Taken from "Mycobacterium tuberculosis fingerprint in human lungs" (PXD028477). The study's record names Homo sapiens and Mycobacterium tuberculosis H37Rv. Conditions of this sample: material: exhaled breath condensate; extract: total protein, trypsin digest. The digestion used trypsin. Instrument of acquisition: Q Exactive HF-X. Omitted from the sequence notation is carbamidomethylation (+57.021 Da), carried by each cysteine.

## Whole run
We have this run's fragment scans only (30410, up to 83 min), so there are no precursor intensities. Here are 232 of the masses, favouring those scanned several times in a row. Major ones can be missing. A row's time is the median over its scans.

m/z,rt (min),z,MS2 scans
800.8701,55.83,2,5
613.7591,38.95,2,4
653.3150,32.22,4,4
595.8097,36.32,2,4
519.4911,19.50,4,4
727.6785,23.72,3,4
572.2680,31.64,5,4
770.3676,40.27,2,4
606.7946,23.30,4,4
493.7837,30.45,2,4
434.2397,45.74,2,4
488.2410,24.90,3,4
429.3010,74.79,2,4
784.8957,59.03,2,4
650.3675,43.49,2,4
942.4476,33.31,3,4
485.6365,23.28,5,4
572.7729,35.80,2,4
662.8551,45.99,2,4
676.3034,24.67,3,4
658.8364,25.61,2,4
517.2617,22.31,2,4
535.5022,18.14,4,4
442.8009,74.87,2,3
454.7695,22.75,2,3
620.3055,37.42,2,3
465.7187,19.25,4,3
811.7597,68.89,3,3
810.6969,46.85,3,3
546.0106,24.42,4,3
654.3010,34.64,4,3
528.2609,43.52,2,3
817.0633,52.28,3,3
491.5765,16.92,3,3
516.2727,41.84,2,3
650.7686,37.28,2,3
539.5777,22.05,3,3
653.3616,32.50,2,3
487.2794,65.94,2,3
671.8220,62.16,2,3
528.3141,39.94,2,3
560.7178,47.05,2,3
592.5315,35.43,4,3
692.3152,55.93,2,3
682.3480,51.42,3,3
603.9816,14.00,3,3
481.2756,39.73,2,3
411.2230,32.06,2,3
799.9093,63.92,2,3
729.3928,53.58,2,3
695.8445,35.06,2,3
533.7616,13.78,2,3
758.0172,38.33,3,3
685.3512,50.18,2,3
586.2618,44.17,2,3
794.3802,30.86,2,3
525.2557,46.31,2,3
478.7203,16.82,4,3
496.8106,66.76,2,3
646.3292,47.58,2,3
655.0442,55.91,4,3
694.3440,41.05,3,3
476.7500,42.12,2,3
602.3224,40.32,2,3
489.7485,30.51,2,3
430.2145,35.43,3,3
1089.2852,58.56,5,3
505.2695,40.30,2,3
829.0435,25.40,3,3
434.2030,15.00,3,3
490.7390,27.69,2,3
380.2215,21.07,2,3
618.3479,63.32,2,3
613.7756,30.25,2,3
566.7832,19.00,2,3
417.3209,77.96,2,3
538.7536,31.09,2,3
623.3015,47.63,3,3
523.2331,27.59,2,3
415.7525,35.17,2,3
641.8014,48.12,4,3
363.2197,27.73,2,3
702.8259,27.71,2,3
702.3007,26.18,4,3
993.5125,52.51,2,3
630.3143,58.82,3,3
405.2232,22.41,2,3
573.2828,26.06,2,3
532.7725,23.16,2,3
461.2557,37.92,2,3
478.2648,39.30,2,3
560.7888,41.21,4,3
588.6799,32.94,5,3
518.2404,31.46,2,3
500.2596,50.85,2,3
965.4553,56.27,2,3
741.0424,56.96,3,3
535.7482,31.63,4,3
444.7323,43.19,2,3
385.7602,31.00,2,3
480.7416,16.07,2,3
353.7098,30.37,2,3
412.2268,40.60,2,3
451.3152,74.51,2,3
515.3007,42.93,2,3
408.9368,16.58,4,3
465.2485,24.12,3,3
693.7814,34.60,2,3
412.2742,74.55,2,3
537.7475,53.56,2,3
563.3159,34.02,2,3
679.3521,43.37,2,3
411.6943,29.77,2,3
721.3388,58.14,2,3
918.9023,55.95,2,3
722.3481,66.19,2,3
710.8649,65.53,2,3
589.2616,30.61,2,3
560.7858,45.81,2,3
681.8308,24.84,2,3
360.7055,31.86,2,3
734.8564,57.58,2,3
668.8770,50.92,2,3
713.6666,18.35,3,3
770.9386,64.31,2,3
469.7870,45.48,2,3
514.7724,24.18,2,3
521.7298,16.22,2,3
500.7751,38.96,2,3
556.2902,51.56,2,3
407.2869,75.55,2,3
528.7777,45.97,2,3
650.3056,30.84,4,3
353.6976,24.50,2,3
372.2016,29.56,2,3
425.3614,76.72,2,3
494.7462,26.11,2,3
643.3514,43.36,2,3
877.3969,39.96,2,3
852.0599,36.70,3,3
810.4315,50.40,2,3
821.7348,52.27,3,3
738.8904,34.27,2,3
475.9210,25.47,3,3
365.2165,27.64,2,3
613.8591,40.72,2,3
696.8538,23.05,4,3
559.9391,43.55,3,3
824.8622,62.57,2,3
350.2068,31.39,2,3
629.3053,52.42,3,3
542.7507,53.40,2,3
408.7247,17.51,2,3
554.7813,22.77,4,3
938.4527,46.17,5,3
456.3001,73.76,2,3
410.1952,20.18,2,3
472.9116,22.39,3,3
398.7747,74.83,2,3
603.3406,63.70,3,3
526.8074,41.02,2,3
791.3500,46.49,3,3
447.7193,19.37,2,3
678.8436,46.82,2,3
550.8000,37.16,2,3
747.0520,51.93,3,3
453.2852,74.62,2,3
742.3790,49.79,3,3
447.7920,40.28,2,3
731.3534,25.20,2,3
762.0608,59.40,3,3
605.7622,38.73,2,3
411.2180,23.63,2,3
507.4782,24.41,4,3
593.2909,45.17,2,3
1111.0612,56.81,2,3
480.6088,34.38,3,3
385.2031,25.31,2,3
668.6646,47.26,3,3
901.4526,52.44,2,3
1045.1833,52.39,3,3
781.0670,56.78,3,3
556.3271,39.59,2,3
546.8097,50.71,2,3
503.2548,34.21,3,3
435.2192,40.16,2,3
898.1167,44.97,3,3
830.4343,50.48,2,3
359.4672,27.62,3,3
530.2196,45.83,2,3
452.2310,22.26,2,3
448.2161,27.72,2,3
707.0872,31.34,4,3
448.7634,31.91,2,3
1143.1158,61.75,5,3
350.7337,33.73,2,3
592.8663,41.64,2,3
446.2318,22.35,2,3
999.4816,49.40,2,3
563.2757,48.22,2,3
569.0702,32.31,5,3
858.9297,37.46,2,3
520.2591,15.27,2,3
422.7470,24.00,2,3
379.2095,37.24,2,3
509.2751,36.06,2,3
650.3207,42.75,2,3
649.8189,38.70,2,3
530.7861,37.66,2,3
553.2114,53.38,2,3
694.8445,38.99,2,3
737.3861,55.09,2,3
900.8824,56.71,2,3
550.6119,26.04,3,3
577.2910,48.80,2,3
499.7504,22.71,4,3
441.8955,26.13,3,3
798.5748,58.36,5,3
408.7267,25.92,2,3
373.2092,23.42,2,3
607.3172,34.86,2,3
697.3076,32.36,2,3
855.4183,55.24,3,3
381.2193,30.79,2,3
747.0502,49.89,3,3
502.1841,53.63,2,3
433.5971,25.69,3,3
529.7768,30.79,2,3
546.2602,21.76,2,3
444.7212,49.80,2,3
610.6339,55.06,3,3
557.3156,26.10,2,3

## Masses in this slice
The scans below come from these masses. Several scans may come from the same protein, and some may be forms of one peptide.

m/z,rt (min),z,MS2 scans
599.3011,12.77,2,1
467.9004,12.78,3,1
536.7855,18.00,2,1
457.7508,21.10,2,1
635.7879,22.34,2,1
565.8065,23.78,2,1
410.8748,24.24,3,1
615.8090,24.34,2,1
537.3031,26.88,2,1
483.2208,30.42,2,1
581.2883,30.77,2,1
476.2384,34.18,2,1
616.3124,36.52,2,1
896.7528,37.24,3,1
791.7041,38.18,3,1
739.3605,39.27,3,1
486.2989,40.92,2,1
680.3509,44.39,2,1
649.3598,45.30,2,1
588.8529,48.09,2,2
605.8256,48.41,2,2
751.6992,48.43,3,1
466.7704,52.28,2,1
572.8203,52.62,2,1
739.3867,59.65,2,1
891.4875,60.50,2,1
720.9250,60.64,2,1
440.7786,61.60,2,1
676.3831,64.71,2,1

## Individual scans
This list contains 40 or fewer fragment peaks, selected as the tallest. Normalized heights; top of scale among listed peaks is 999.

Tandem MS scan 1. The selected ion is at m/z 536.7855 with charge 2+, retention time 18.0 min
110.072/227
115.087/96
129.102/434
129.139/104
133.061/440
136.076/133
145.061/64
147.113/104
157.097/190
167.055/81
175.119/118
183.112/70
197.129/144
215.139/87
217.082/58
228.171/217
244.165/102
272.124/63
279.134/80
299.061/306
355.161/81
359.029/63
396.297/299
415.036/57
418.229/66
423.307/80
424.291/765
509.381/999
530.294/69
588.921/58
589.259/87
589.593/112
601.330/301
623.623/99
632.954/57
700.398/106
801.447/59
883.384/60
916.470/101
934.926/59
Proposed sequence: GVDTVAANTPK
Match confidence: confident
Competing matches: none in contention
Source protein: GTP cyclohydrolase 1 type 2 homolog (Rv2230c, P9WFM1)
Fragment ions:
129.102 a(2)
601.330 y(6)
157.097 b(2)
700.398 y(7)
147.113 y(1)
244.165 y(2)
916.470 y(9)
355.161 b(4)-H2O
530.294 y(5)
272.124 b(3)
801.447 y(8)

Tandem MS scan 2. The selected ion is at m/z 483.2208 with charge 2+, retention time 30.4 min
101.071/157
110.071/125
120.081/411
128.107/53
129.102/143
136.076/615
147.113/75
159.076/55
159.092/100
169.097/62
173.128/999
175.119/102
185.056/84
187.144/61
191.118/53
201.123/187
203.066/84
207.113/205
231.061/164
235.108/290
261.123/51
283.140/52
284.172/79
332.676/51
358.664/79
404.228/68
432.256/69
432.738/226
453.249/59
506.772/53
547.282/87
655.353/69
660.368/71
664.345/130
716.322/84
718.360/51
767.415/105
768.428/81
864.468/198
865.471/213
Proposed sequence: DDAPYWAK
Match confidence: confident
Competing matches: none in contention
Source protein: Conserved protein (Rv3369, O50398)
Fragment ions:
136.076 imm. Y
201.123 y(2)-NH3
231.061 b(2)
129.102 y(1)-H2O
664.345 y(5)
159.092 imm. W
203.066 a(2)
147.113 y(1)
404.228 y(3)
332.676 y(5)^2
718.360 y(6)-NH3

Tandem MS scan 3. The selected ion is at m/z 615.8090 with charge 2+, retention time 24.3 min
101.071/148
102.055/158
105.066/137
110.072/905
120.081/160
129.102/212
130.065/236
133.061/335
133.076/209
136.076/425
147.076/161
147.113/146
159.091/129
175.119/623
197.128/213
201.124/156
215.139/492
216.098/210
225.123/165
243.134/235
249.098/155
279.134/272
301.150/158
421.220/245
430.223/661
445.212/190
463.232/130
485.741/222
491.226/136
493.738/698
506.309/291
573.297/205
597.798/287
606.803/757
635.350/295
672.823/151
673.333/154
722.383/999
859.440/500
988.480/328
Proposed sequence: ELEHSEAFIR
Match confidence: confident
Competing matches: none in contention
Source protein: 2-oxoglutarate oxidoreductase subunit KorA (korA, O53182)
Fragment ions:
722.383 y(6)
110.072 imm. H
606.803 prec-H2O^2
430.223 y(7)^2
175.119 y(1)
859.440 y(7)
215.139 a(2)
988.480 y(8)
635.350 y(5)
506.309 y(4)
421.220 y(7)-H2O^2
243.134 b(2)
485.741 y(8)-H2O^2
225.123 b(2)-H2O
120.081 imm. F
102.055 a(1)
491.226 b(4)-H2O

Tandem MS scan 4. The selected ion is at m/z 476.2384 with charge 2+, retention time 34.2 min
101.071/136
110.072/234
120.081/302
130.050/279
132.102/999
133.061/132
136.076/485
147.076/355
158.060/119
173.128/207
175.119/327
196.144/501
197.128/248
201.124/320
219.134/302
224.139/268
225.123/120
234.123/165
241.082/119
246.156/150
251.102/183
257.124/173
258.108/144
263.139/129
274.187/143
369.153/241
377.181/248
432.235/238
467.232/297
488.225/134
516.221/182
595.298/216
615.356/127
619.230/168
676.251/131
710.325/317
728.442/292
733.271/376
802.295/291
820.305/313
Proposed sequence: QLDYWAR
Match confidence: confident
Competing matches: none in contention
Source protein: Uncharacterized HTH-type transcriptional regulator Rv1830 (Rv1830, P9WME5)
Fragment ions:
136.076 imm. Y
175.119 y(1)
710.325 y(5)
467.232 prec-H2O^2
224.139 b(2)-H2O
432.235 y(3)
595.298 y(4)
246.156 y(2)
101.071 a(1)
225.123 b(2)-NH3

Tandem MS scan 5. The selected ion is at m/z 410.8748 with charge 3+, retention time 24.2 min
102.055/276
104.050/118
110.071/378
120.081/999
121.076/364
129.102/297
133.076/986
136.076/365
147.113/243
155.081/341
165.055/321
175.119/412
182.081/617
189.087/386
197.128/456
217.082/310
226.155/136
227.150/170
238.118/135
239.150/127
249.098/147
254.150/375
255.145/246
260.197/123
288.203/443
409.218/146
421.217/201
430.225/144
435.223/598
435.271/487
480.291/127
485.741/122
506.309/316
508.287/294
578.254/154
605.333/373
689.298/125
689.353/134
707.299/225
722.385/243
Same neutral mass as scan 3, in a different charge state and at about the same time. Recurring here: scan 3's y(1), y(4), y(6) and y(7)^2.
Proposed sequence: ELEHSEAFIR
Match confidence: confident
Competing matches: none in contention
Source protein: 2-oxoglutarate oxidoreductase subunit KorA (korA, O53182)
Fragment ions:
120.081 imm. F
435.271 y(3)
288.203 y(2)
175.119 y(1)
110.071 imm. H
506.309 y(4)
102.055 a(1)
722.385 y(6)
707.299 b(6)-H2O
421.217 y(7)-H2O^2
578.254 b(5)-H2O
430.225 y(7)^2
485.741 y(8)-H2O^2

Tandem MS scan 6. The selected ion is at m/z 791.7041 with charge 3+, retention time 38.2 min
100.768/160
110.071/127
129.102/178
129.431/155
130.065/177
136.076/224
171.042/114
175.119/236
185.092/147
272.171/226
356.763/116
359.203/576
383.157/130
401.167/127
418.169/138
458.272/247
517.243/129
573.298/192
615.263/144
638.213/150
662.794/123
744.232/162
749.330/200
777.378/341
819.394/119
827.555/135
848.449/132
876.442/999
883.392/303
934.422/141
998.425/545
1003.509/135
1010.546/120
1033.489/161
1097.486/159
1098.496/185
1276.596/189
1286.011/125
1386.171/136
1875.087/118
Proposed sequence: KAGEVEYVPSSEVDYM[Oxidation]DVSPR
Match confidence: confident
Competing matches: none in contention
Source protein: DNA-directed RNA polymerase subunit beta (rpoB, P9WGY9)
Fragment ions:
876.442 b(8)
359.203 y(3)
998.425 y(8)
777.378 b(7)
883.392 y(7)
458.272 y(4)
175.119 y(1)
272.171 y(2)
136.076 imm. Y
749.330 y(13)^2
573.298 y(5)
1276.596 b(12)
1098.496 y(9)+i
1033.489 y(9)-CH4SO
1097.486 y(9)
185.092 b(4)-NH3^2
615.263 PSSEVD internal
934.422 y(8)-CH4SO
848.449 a(8)
401.167 PSSE internal
819.394 y(7)-CH4SO

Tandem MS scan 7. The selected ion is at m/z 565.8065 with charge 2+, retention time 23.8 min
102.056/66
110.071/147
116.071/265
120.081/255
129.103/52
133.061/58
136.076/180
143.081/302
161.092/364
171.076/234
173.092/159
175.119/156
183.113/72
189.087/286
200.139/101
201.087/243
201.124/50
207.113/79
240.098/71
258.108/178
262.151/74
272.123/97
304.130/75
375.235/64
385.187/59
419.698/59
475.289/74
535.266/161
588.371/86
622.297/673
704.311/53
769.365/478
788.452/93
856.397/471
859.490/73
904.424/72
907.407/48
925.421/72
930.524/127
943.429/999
Proposed sequence: AEAAAELGVTAK
Match confidence: probable
Competing matches: none in contention
Source protein: Protein PafC (pafC, P9WIL9)
Fragment ions:
201.087 b(2)
173.092 a(2)
930.524 y(10)
200.139 y(2)-H2O
272.123 b(3)
788.452 y(8)
588.371 y(6)
475.289 y(5)
859.490 y(9)
102.056 imm. E
129.103 y(1)-H2O
201.124 y(2)-NH3

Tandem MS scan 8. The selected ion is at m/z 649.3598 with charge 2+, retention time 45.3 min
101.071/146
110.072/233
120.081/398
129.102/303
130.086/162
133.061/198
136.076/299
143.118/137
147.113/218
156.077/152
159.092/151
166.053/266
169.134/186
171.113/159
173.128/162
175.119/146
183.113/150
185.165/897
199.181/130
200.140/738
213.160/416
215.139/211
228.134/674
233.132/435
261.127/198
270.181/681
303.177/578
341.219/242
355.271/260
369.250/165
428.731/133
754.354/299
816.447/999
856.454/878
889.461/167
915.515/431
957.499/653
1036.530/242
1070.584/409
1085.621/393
Proposed sequence: NLITPELVDQR
Match confidence: confident
Competing matches: none in contention
Source protein: 4,5:9,10-diseco-3-hydroxy-5,9,17-trioxoandrosta-1(10),2-diene-4-oate hydrolase (hsaD, P9WNH5)
Fragment ions:
856.454 y(7)
200.140 a(2)
228.134 b(2)
957.499 y(8)
303.177 y(2)
1070.584 y(9)
341.219 b(3)
101.071 imm. Q
175.119 y(1)
428.731 y(7)^2

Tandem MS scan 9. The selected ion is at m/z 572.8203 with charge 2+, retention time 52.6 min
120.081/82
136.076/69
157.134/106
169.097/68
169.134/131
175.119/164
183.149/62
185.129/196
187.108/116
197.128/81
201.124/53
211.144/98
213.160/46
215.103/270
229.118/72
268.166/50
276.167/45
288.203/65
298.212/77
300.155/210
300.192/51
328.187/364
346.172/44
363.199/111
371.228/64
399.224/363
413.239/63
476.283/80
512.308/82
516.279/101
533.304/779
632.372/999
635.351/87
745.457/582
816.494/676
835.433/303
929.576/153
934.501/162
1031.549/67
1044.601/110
Proposed sequence: LPVAEFAELR
Match confidence: confident
Competing matches: none in contention
Source protein: Steroid C26-monooxygenase (cyp125, P9WPP1)
Fragment ions:
835.433 y(7)
175.119 y(1)
934.501 y(8)
516.279 y(9)^2
211.144 b(2)
635.351 y(5)
120.081 imm. F
1031.549 y(9)
288.203 y(2)
183.149 a(2)

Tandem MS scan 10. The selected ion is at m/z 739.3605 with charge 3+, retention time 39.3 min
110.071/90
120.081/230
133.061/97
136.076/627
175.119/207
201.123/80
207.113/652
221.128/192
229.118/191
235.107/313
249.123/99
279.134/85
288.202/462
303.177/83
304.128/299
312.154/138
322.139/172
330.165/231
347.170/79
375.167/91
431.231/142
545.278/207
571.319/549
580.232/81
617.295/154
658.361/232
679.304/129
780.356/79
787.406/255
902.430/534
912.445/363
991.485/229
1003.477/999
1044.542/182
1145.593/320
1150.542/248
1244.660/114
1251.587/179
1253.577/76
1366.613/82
Proposed sequence: AYSAPESEHVTGGPYVPADLR
Match confidence: probable
Competing matches: none in contention
Source protein: Probable transport accessory protein MmpS3 (mmpS3, P9WJT1)
Fragment ions:
207.113 a(2)
136.076 imm. Y
571.319 y(5)
288.202 y(2)
912.445 y(17)^2
1145.593 y(11)
235.107 b(2)
304.128 b(3)-H2O
991.485 y(19)^2
175.119 y(1)
1044.542 y(10)
322.139 b(3)
431.231 YVPA internal
679.304 PESEHV internal
1244.660 y(12)
375.167 b(4)-H2O
110.071 imm. H
580.232 PESEH internal
201.123 VT internal
Looks chimeric with: LDTFTDELNQQR, charge 2, m/z 740.36; its peaks: b(2) 229.118, y(2) 303.177, b(3) 330.165, y(4) 545.278, y(5) 658.361, y(6) 787.406, y(7) 902.430, y(8) 1003.477, y(9) 1150.542, y(10) 1251.587, y(11) 1366.613

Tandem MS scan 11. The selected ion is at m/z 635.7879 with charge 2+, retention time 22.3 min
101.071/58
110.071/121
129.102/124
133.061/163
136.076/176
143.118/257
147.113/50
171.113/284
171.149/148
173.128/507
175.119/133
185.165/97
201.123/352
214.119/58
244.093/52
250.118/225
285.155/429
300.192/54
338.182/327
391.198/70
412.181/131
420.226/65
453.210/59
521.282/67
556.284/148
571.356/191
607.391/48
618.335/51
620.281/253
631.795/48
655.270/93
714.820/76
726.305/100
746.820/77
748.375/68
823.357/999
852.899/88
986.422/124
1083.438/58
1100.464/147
Proposed sequence: AVNYPASDDYR
Match confidence: confident
Competing matches: none in contention
Source protein: Carboxylesterase Culp1 (cut7, P9WP43)
Fragment ions:
823.357 y(7)
285.155 b(3)
338.182 y(2)
171.113 b(2)
143.118 a(2)
136.076 imm. Y
1100.464 y(9)
175.119 y(1)
412.181 y(7)^2
986.422 y(8)
726.305 y(6)
655.270 y(5)
453.210 y(3)
1083.438 y(9)-NH3
214.119 VN internal

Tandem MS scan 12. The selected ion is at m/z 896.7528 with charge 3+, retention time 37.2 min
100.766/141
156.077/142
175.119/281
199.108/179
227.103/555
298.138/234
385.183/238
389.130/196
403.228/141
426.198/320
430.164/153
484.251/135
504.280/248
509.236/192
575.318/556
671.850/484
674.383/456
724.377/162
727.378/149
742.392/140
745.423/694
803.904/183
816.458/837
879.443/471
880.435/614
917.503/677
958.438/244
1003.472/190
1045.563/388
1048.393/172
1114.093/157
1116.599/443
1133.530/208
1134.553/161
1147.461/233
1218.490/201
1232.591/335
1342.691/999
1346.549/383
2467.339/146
Proposed sequence: ADDSPTGEM[Oxidation]QVAQPEAQTAAVATVER
Match confidence: confident
Competing matches: none in contention
Source protein: Probable conserved transmembrane protein (Rv2536, P95017)
Fragment ions:
1342.691 y(13)
816.458 y(8)
745.423 y(7)
917.503 y(9)
575.318 y(5)
227.103 PE internal
671.850 y(13)^2
674.383 y(6)
1116.599 y(11)
1045.563 y(10)
1346.549 b(13)
426.198 AQPE internal
175.119 y(1)
504.280 y(4)
298.138 PEA internal
1147.461 b(11)
1218.490 b(12)
389.130 b(4)
199.108 PT internal
1048.393 b(10)
727.378 y(14)-NH3^2
403.228 y(3)

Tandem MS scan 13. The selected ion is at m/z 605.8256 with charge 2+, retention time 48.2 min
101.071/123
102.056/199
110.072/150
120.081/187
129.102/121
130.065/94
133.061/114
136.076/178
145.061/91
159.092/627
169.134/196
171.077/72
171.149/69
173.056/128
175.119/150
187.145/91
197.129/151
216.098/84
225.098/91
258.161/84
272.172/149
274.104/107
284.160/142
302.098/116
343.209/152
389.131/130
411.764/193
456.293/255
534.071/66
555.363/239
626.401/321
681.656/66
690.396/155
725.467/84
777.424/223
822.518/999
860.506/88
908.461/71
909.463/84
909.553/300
Proposed sequence: N[Deamidated]GESPVAVLAPR
Match confidence: confident
Competing matches: none in contention
Source protein: 2-oxoglutarate oxidoreductase subunit KorA (korA, O53182)
Fragment ions:
822.518 y(8)
626.401 y(6)
909.553 y(9)
456.293 y(4)
555.363 y(5)
102.056 imm. E
169.134 PV-CO internal
411.764 y(8)^2
343.209 y(3)
197.129 PV internal
175.119 y(1)
272.172 y(2)
284.160 SPV internal
389.131 b(4)
173.056 b(2)
302.098 b(3)
274.104 a(3)
145.061 a(2)
725.467 y(7)

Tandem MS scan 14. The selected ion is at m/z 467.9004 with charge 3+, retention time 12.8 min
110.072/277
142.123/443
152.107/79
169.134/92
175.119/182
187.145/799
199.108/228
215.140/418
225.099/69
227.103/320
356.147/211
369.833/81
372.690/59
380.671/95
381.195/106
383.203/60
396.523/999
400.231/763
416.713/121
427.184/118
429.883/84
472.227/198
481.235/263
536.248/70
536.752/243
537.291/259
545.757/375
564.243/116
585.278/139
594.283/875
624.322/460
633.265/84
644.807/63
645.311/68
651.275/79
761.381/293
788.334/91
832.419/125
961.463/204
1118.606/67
Proposed sequence: ITPEEAHSHPQR
Match confidence: confident
Competing matches: none in contention
Source protein: Serine/threonine protein phosphatase PstP (pstP, P9WHW5)
Fragment ions:
396.523 y(10)^3
594.283 y(10)^2
187.145 a(2)
400.231 y(3)
624.322 y(5)
215.140 b(2)
545.757 y(9)^2
227.103 PE internal
761.381 y(6)
110.072 imm. H
481.235 y(8)^2
537.291 y(4)
536.752 y(9)-H2O^2
199.108 TP internal
356.147 PEE internal
961.463 y(8)
472.227 y(8)-H2O^2
175.119 y(1)
585.278 y(10)-H2O^2
832.419 y(7)
416.713 y(7)^2
427.184 PEEA internal
564.243 PEEAH internal
381.195 y(6)^2
651.275 PEEAHS internal
225.099 HS internal
645.311 y(11)^2+i
644.807 y(11)^2
383.203 y(3)-NH3

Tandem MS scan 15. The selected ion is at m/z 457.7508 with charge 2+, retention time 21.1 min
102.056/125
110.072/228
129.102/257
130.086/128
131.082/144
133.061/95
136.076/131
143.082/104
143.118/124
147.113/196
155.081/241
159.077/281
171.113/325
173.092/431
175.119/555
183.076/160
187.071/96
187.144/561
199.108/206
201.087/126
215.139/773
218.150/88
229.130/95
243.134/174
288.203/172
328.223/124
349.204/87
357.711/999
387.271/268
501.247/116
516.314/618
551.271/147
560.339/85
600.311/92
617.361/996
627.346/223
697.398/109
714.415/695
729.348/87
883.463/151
Proposed sequence: EAPTEVIR
Match confidence: confident
Competing matches: none in contention
Source protein: Probable conserved transmembrane protein (Rv2536, P95017)
Fragment ions:
357.711 y(6)^2
617.361 y(5)
714.415 y(6)
516.314 y(4)
175.119 y(1)
173.092 a(2)
171.113 PT-CO internal
387.271 y(3)
199.108 PT internal
288.203 y(2)
183.076 b(2)-H2O
201.087 b(2)
102.056 a(1)

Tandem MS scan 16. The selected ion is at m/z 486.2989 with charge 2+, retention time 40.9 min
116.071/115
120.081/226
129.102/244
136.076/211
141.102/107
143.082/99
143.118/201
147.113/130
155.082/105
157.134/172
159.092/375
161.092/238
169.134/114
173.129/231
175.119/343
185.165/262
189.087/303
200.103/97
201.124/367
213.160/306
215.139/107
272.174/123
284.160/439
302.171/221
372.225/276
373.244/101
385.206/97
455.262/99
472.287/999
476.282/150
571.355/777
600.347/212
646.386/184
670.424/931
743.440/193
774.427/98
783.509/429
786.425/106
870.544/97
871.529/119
Proposed sequence: TSLVVPSIR
Match confidence: confident
Competing matches: none in contention
Source protein: Uncharacterized HTH-type transcriptional regulator Rv1830 (Rv1830, P9WME5)
Fragment ions:
472.287 y(4)
670.424 y(6)
571.355 y(5)
284.160 b(3)-H2O
783.509 y(7)
201.124 SL internal
175.119 y(1)
213.160 LV internal
189.087 b(2)
185.165 LV-CO internal
161.092 a(2)
173.129 SL-CO internal
302.171 b(3)
455.262 y(4)-NH3
870.544 y(8)

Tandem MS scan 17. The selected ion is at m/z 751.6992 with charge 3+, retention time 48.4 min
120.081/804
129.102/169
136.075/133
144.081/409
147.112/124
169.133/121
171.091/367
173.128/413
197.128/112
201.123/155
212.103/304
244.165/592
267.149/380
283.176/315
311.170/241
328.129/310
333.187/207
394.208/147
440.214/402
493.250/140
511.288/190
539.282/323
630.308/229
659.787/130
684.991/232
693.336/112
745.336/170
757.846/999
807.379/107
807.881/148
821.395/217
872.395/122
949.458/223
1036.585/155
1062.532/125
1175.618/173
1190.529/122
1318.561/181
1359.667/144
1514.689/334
Proposed sequence: TVPGGVEVPVETDDIDHFGNR
Match confidence: probable
Competing matches: none in contention
Source protein: DNA-directed RNA polymerase subunit beta (rpoB, P9WGY9)
Fragment ions:
757.846 y(13)^2
120.081 imm. F
173.128 a(2)
440.214 PGGVE internal
1514.689 y(13)
539.282 PGGVEV internal
212.103 PGG internal
311.170 VPGG internal
684.991 y(19)^3
630.308 y(5)
511.288 b(6)
1318.561 y(11)
745.336 y(6)
201.123 b(2)
807.881 y(14)^2+i
394.208 b(5)-H2O
493.250 y(4)
659.787 y(11)^2
807.379 y(14)^2

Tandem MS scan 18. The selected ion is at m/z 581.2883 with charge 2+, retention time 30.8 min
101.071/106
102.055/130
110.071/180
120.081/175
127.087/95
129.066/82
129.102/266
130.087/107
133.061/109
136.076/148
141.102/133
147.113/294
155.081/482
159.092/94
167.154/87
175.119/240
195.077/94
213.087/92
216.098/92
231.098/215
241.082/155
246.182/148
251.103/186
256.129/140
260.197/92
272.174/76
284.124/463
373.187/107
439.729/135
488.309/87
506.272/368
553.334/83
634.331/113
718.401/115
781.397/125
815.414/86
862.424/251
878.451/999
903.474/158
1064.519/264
Proposed sequence: PGEPFQPYAR
Match confidence: confident
Competing matches: none in contention
Source protein: 2-oxoglutarate oxidoreductase subunit KorA (korA, O53182)
Fragment ions:
878.451 y(7)
155.081 b(2)
284.124 b(3)
506.272 y(4)
1064.519 y(9)
175.119 y(1)
120.081 imm. F
136.076 imm. Y
256.129 a(3)
439.729 y(7)^2
102.055 imm. E
781.397 y(6)
634.331 y(5)
373.187 PFQ internal
101.071 imm. Q
127.087 a(2)

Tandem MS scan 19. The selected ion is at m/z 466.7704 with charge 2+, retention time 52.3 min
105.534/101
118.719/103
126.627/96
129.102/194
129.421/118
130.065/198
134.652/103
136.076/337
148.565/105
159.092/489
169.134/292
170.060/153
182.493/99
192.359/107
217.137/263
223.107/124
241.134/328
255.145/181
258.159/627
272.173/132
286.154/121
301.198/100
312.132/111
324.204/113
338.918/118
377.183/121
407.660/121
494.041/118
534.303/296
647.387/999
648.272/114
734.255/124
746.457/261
Proposed sequence: WVIYVPR
Match confidence: probable
Competing matches: none in contention
Source protein: GTP cyclohydrolase 1 type 2 homolog (Rv2230c, P9WFM1)
Fragment ions:
647.387 y(5)
258.159 a(2)
159.092 imm. W
136.076 imm. Y
534.303 y(4)
746.457 y(6)
255.145 y(2)-NH3
272.173 y(2)
286.154 b(2)

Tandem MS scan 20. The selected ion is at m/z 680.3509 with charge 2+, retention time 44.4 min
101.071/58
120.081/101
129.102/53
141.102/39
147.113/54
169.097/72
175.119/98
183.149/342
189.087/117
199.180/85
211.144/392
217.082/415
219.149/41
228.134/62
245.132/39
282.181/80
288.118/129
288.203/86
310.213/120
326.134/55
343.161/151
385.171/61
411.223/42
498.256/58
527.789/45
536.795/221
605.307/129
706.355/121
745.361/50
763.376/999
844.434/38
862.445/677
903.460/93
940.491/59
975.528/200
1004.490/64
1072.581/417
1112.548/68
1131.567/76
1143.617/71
Proposed sequence: SEAPLVGTGMELR
Match confidence: confident
Competing matches: none in contention
Source protein: DNA-directed RNA polymerase subunit beta (rpoB, P9WGY9)
Fragment ions:
763.376 y(7)
862.445 y(8)
1072.581 y(10)
217.082 b(2)
211.144 PL internal
183.149 PL-CO internal
536.795 y(10)^2
975.528 y(9)
288.118 b(3)
605.307 y(5)
706.355 y(6)
310.213 PLV internal
189.087 a(2)
175.119 y(1)
288.203 y(2)
282.181 APL internal
169.097 AP internal
1143.617 y(11)
385.171 b(4)
498.256 b(5)
745.361 y(7)-H2O
527.789 y(10)-H2O^2
411.223 EAPL internal
141.102 AP-CO internal
844.434 y(8)-H2O

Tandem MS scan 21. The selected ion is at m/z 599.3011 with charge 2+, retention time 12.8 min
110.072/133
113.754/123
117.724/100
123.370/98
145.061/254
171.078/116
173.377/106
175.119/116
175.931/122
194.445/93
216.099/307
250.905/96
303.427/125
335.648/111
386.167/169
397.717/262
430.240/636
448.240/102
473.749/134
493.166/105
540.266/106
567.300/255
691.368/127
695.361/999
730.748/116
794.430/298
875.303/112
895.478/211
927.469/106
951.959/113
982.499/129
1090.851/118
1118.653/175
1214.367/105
Proposed sequence: SGASTVGAHPSAR
Match confidence: confident
Competing matches: none in contention
Source protein: Uncharacterized protein Rv3778c (Rv3778c, P9WQ67)
Fragment ions:
695.361 y(7)
430.240 y(4)
216.099 b(3)
794.430 y(8)
397.717 y(8)^2
567.300 y(5)
145.061 b(2)
895.478 y(9)
386.167 b(5)-H2O
110.072 imm. H
982.499 y(10)
175.119 y(1)
448.240 y(9)^2

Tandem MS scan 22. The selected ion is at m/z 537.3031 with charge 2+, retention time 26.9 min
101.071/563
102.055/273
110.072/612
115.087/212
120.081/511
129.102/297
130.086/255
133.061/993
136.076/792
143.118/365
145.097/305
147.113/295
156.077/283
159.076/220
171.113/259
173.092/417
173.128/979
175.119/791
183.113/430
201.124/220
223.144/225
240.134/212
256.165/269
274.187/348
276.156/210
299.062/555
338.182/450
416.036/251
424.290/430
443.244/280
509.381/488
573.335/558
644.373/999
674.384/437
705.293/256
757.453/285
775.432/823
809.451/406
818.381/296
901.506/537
Proposed sequence: ATGSIAAVEVR
Match confidence: confident
Competing matches: none in contention
Source protein: Ribonuclease VapC11 (vapC11, P9WFA5)
Fragment ions:
644.373 y(6)
175.119 y(1)
573.335 y(5)
901.506 y(9)
173.092 b(2)
274.187 y(2)
145.097 a(2)
757.453 y(7)
102.055 imm. E
256.165 IAA internal

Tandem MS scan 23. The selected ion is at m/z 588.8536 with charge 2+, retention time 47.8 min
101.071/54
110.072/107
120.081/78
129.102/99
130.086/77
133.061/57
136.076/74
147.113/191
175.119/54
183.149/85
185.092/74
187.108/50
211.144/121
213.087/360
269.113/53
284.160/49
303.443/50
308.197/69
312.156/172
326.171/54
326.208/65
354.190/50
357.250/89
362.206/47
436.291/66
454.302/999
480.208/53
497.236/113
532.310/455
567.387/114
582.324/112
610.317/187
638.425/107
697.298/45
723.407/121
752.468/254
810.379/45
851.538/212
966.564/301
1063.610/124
Proposed sequence: IPDVNALPPIK
Match confidence: confident
Competing matches: none in contention
Source protein: 2-oxoglutarate oxidoreductase subunit KorA (korA, O53182)
Fragment ions:
454.302 y(4)
532.310 y(10)^2
213.087 PD internal
966.564 y(9)
752.468 y(7)
851.538 y(8)
147.113 y(1)
610.317 b(6)
312.156 PDV internal
1063.610 y(10)
211.144 b(2)
723.407 b(7)
567.387 y(5)
497.236 PDVNA internal
582.324 a(6)
638.425 y(6)
129.102 y(1)-H2O
357.250 y(3)
183.149 a(2)
130.086 y(1)-NH3
185.092 PD-CO internal
308.197 LPP internal
436.291 y(4)-H2O
326.171 b(3)

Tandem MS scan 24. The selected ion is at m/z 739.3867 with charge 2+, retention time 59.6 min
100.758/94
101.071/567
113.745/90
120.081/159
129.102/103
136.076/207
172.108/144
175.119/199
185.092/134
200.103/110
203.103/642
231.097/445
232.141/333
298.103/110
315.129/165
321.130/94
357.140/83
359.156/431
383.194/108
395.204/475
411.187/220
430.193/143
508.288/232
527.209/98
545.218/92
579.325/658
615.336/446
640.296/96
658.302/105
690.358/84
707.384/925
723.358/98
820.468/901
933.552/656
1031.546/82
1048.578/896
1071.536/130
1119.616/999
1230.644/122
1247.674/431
Proposed sequence: TEQADLLQALYGR
Match confidence: confident
Competing matches: none in contention
Source protein: 2-oxoglutarate oxidoreductase subunit KorA (korA, O53182)
Fragment ions:
1119.616 y(10)
707.384 y(6)
820.468 y(7)
1048.578 y(9)
579.325 y(5)
933.552 y(8)
203.103 a(2)
101.071 imm. Q
395.204 y(3)
615.336 y(11)-H2O^2
231.097 b(2)
359.156 b(3)
1247.674 y(11)
232.141 y(2)
508.288 y(4)
136.076 imm. Y
175.119 y(1)
315.129 QAD internal
172.108 QA-CO internal
430.193 b(4)
1230.644 y(11)-NH3
200.103 QA internal
658.302 b(6)
527.209 b(5)-H2O
640.296 b(6)-H2O
545.218 b(5)
690.358 y(6)-NH3
1031.546 y(9)-NH3

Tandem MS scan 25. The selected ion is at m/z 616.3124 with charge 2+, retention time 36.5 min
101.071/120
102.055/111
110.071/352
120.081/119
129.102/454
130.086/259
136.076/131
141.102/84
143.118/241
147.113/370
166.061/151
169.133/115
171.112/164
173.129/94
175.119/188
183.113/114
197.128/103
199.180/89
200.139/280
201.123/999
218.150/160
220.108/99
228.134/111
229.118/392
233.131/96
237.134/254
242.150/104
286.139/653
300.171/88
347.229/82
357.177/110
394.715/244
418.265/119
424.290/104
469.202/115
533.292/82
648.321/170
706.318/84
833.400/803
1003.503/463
Proposed sequence: DLGLGQDDASIK
Match confidence: confident
Competing matches: none in contention
Source protein: Uncharacterized protein Rv2067c (Rv2067c, P9WLL9) (or a close relative)
Fragment ions:
201.123 a(2)
833.400 y(8)
286.139 b(3)
1003.503 y(10)
129.102 y(1)-H2O
229.118 b(2)
147.113 y(1)
130.086 y(1)-NH3
143.118 LG-CO internal
648.321 y(6)
171.112 LG internal
101.071 imm. Q
418.265 y(4)
228.134 GLG internal
347.229 y(3)
533.292 y(5)

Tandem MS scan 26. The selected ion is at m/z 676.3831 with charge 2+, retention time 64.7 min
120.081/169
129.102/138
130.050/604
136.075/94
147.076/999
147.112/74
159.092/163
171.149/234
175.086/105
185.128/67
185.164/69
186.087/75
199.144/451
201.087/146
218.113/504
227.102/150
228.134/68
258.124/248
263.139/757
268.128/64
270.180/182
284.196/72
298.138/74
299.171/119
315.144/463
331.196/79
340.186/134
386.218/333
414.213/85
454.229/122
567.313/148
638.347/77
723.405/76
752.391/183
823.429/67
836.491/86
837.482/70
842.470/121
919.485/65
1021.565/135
Proposed sequence: VVAPELNLGQLAQ
Match confidence: confident
Competing matches: none in contention
Source protein: 2-oxoglutarate oxidoreductase subunit KorA (korA, O53182)
Fragment ions:
147.076 y(1)
130.050 y(1)-NH3
218.113 y(2)
199.144 b(2)
171.149 a(2)
270.180 b(3)
227.102 PE internal
567.313 PELNL internal
201.087 y(2)-NH3
1021.565 b(10)
340.186 PEL internal
454.229 PELN internal
299.171 LGQ internal
836.491 b(8)
331.196 y(3)
723.405 b(7)
186.087 GQ internal
298.138 APE internal
228.134 LN internal
185.128 LA internal

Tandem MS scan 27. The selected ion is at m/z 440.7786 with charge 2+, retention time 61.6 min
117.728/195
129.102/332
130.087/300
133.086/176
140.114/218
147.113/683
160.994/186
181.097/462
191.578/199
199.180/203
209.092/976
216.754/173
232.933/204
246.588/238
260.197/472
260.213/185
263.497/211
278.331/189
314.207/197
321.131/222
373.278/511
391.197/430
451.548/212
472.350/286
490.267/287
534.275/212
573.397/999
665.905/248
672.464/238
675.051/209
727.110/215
Proposed sequence: [Gln->pyro-Glu]-QPVTVLLK
Match confidence: confident
Competing matches: none in contention
Source protein: DNA-directed RNA polymerase subunit beta (rpoB, P9WGY9)
Fragment ions:
573.397 y(5)
209.092 b(2)
147.113 y(1)
373.278 y(3)
260.197 y(2)
181.097 a(2)
391.197 b(4)-H2O
129.102 y(1)-H2O
130.087 y(1)-NH3
490.267 b(5)-H2O
472.350 y(4)
672.464 y(6)
314.207 TVL internal

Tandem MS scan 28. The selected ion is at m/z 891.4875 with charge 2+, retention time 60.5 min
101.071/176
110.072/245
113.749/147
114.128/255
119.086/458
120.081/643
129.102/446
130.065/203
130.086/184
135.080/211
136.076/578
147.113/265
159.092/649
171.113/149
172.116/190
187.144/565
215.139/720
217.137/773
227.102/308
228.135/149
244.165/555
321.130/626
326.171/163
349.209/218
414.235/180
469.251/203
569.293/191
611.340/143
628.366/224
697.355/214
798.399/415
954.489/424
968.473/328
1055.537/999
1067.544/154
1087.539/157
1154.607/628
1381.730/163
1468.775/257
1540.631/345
Proposed sequence: TLVSNLVTGVTQGYTTK
Match confidence: confident
Competing matches: none in contention
Source protein: Large ribosomal subunit protein uL6 (rplF, P9WH81)
Fragment ions:
1055.537 y(10)
215.139 b(2)
1154.607 y(11)
136.076 imm. Y
187.144 a(2)
129.102 y(1)-H2O
954.489 y(9)
798.399 y(7)
147.113 y(1)
1468.775 y(14)
628.366 b(6)
349.209 y(3)
697.355 y(6)
569.293 y(5)
130.086 y(1)-NH3
414.235 LVSN internal
101.071 imm. Q
1381.730 y(13)
228.135 NL internal
611.340 b(6)-NH3

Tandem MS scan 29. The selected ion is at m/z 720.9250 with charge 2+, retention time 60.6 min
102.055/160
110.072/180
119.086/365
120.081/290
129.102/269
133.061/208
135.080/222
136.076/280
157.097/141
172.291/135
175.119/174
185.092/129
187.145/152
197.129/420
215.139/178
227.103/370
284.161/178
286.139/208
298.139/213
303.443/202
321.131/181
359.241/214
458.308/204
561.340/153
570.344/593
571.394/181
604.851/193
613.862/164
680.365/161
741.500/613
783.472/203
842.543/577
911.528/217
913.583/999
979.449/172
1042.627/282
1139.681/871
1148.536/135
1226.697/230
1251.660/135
Proposed sequence: LTSPEATGLLVALR
Match confidence: confident
Competing matches: none in contention
Source protein: Protein PafC (pafC, P9WIL9)
Fragment ions:
913.583 y(9)
1139.681 y(11)
741.500 y(7)
570.344 y(11)^2
842.543 y(8)
197.129 b(2)-H2O
227.103 PE internal
1042.627 y(10)
359.241 y(3)
298.139 PEA internal
286.139 TSP internal
458.308 y(4)
604.851 y(12)-H2O^2
571.394 y(5)
284.161 b(3)-H2O
215.139 b(2)
175.119 y(1)
613.862 y(12)^2
102.055 imm. E
561.340 y(11)-H2O^2
187.145 a(2)
157.097 SP-CO internal
185.092 SP internal

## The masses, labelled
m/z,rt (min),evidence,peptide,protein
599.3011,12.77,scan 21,SGASTVGAHPSAR,Rv3778c
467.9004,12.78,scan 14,ITPEEAHSHPQR,pstP
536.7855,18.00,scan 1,GVDTVAANTPK,Rv2230c
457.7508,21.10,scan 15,EAPTEVIR,Probable conserved transmembrane protein (P95017)
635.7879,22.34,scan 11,AVNYPASDDYR,cut7
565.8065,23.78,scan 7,AEAAAELGVTAK,pafC
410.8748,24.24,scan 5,ELEHSEAFIR,korA
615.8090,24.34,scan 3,ELEHSEAFIR,korA
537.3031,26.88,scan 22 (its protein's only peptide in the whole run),ATGSIAAVEVR,vapC11 (rests on one peptide)
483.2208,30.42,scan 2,DDAPYWAK,Conserved protein (O50398)
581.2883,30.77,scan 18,PGEPFQPYAR,korA
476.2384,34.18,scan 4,QLDYWAR,Rv1830
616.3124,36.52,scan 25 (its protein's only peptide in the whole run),DLGLGQDDASIK,Rv2067c (or a close relative) (rests on one peptide)
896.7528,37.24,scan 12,ADDSPTGEM[Oxidation]QVAQPEAQTAAVATVER,Probable conserved transmembrane protein (P95017)
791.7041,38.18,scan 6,KAGEVEYVPSSEVDYM[Oxidation]DVSPR,rpoB
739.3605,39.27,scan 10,AYSAPESEHVTGGPYVPADLR,mmpS3
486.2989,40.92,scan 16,TSLVVPSIR,Rv1830
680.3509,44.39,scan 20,SEAPLVGTGMELR,rpoB
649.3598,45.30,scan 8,NLITPELVDQR,hsaD
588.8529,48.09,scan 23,IPDVNALPPIK,korA
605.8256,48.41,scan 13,N[Deamidated]GESPVAVLAPR,korA
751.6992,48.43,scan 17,TVPGGVEVPVETDDIDHFGNR,rpoB
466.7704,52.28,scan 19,WVIYVPR,Rv2230c
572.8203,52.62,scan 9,LPVAEFAELR,cyp125
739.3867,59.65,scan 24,TEQADLLQALYGR,korA
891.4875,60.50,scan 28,TLVSNLVTGVTQGYTTK,rplF
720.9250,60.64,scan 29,LTSPEATGLLVALR,pafC
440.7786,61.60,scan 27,[Gln->pyro-Glu]-QPVTVLLK,rpoB
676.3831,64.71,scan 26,VVAPELNLGQLAQ,korA

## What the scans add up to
- Scans 1 and 19: 2 peptides of GTP cyclohydrolase 1 type 2 homolog (Rv2230c, P9WFM1). These scans cover residues 71-81 and 137-143 of its 379 residues.
- Scans 3, 5, 13, 18, 23, 24 and 26: 6 peptides of 2-oxoglutarate oxidoreductase subunit KorA (korA, O53182). These scans cover residues 196-205, 369-393, 433-443, 449-458 and 579-591 of its 653 residues.
- Scans 4 and 16: 2 peptides of Uncharacterized HTH-type transcriptional regulator Rv1830 (Rv1830, P9WME5). These scans cover residues 80-95 of its 225 residues.
- Scans 6, 17, 20 and 27: 4 peptides of DNA-directed RNA polymerase subunit beta (rpoB, P9WGY9). These scans cover residues 232-239, 356-376, 564-584 and 621-633 of its 1178 residues.
- Scans 7 and 29: 2 peptides of Protein PafC (pafC, P9WIL9). These scans cover residues 27-38 and 84-97 of its 316 residues.
- Scans 12 and 15: 2 peptides of Probable conserved transmembrane protein (Rv2536, P95017). These scans cover residues 168-201 of its 230 residues.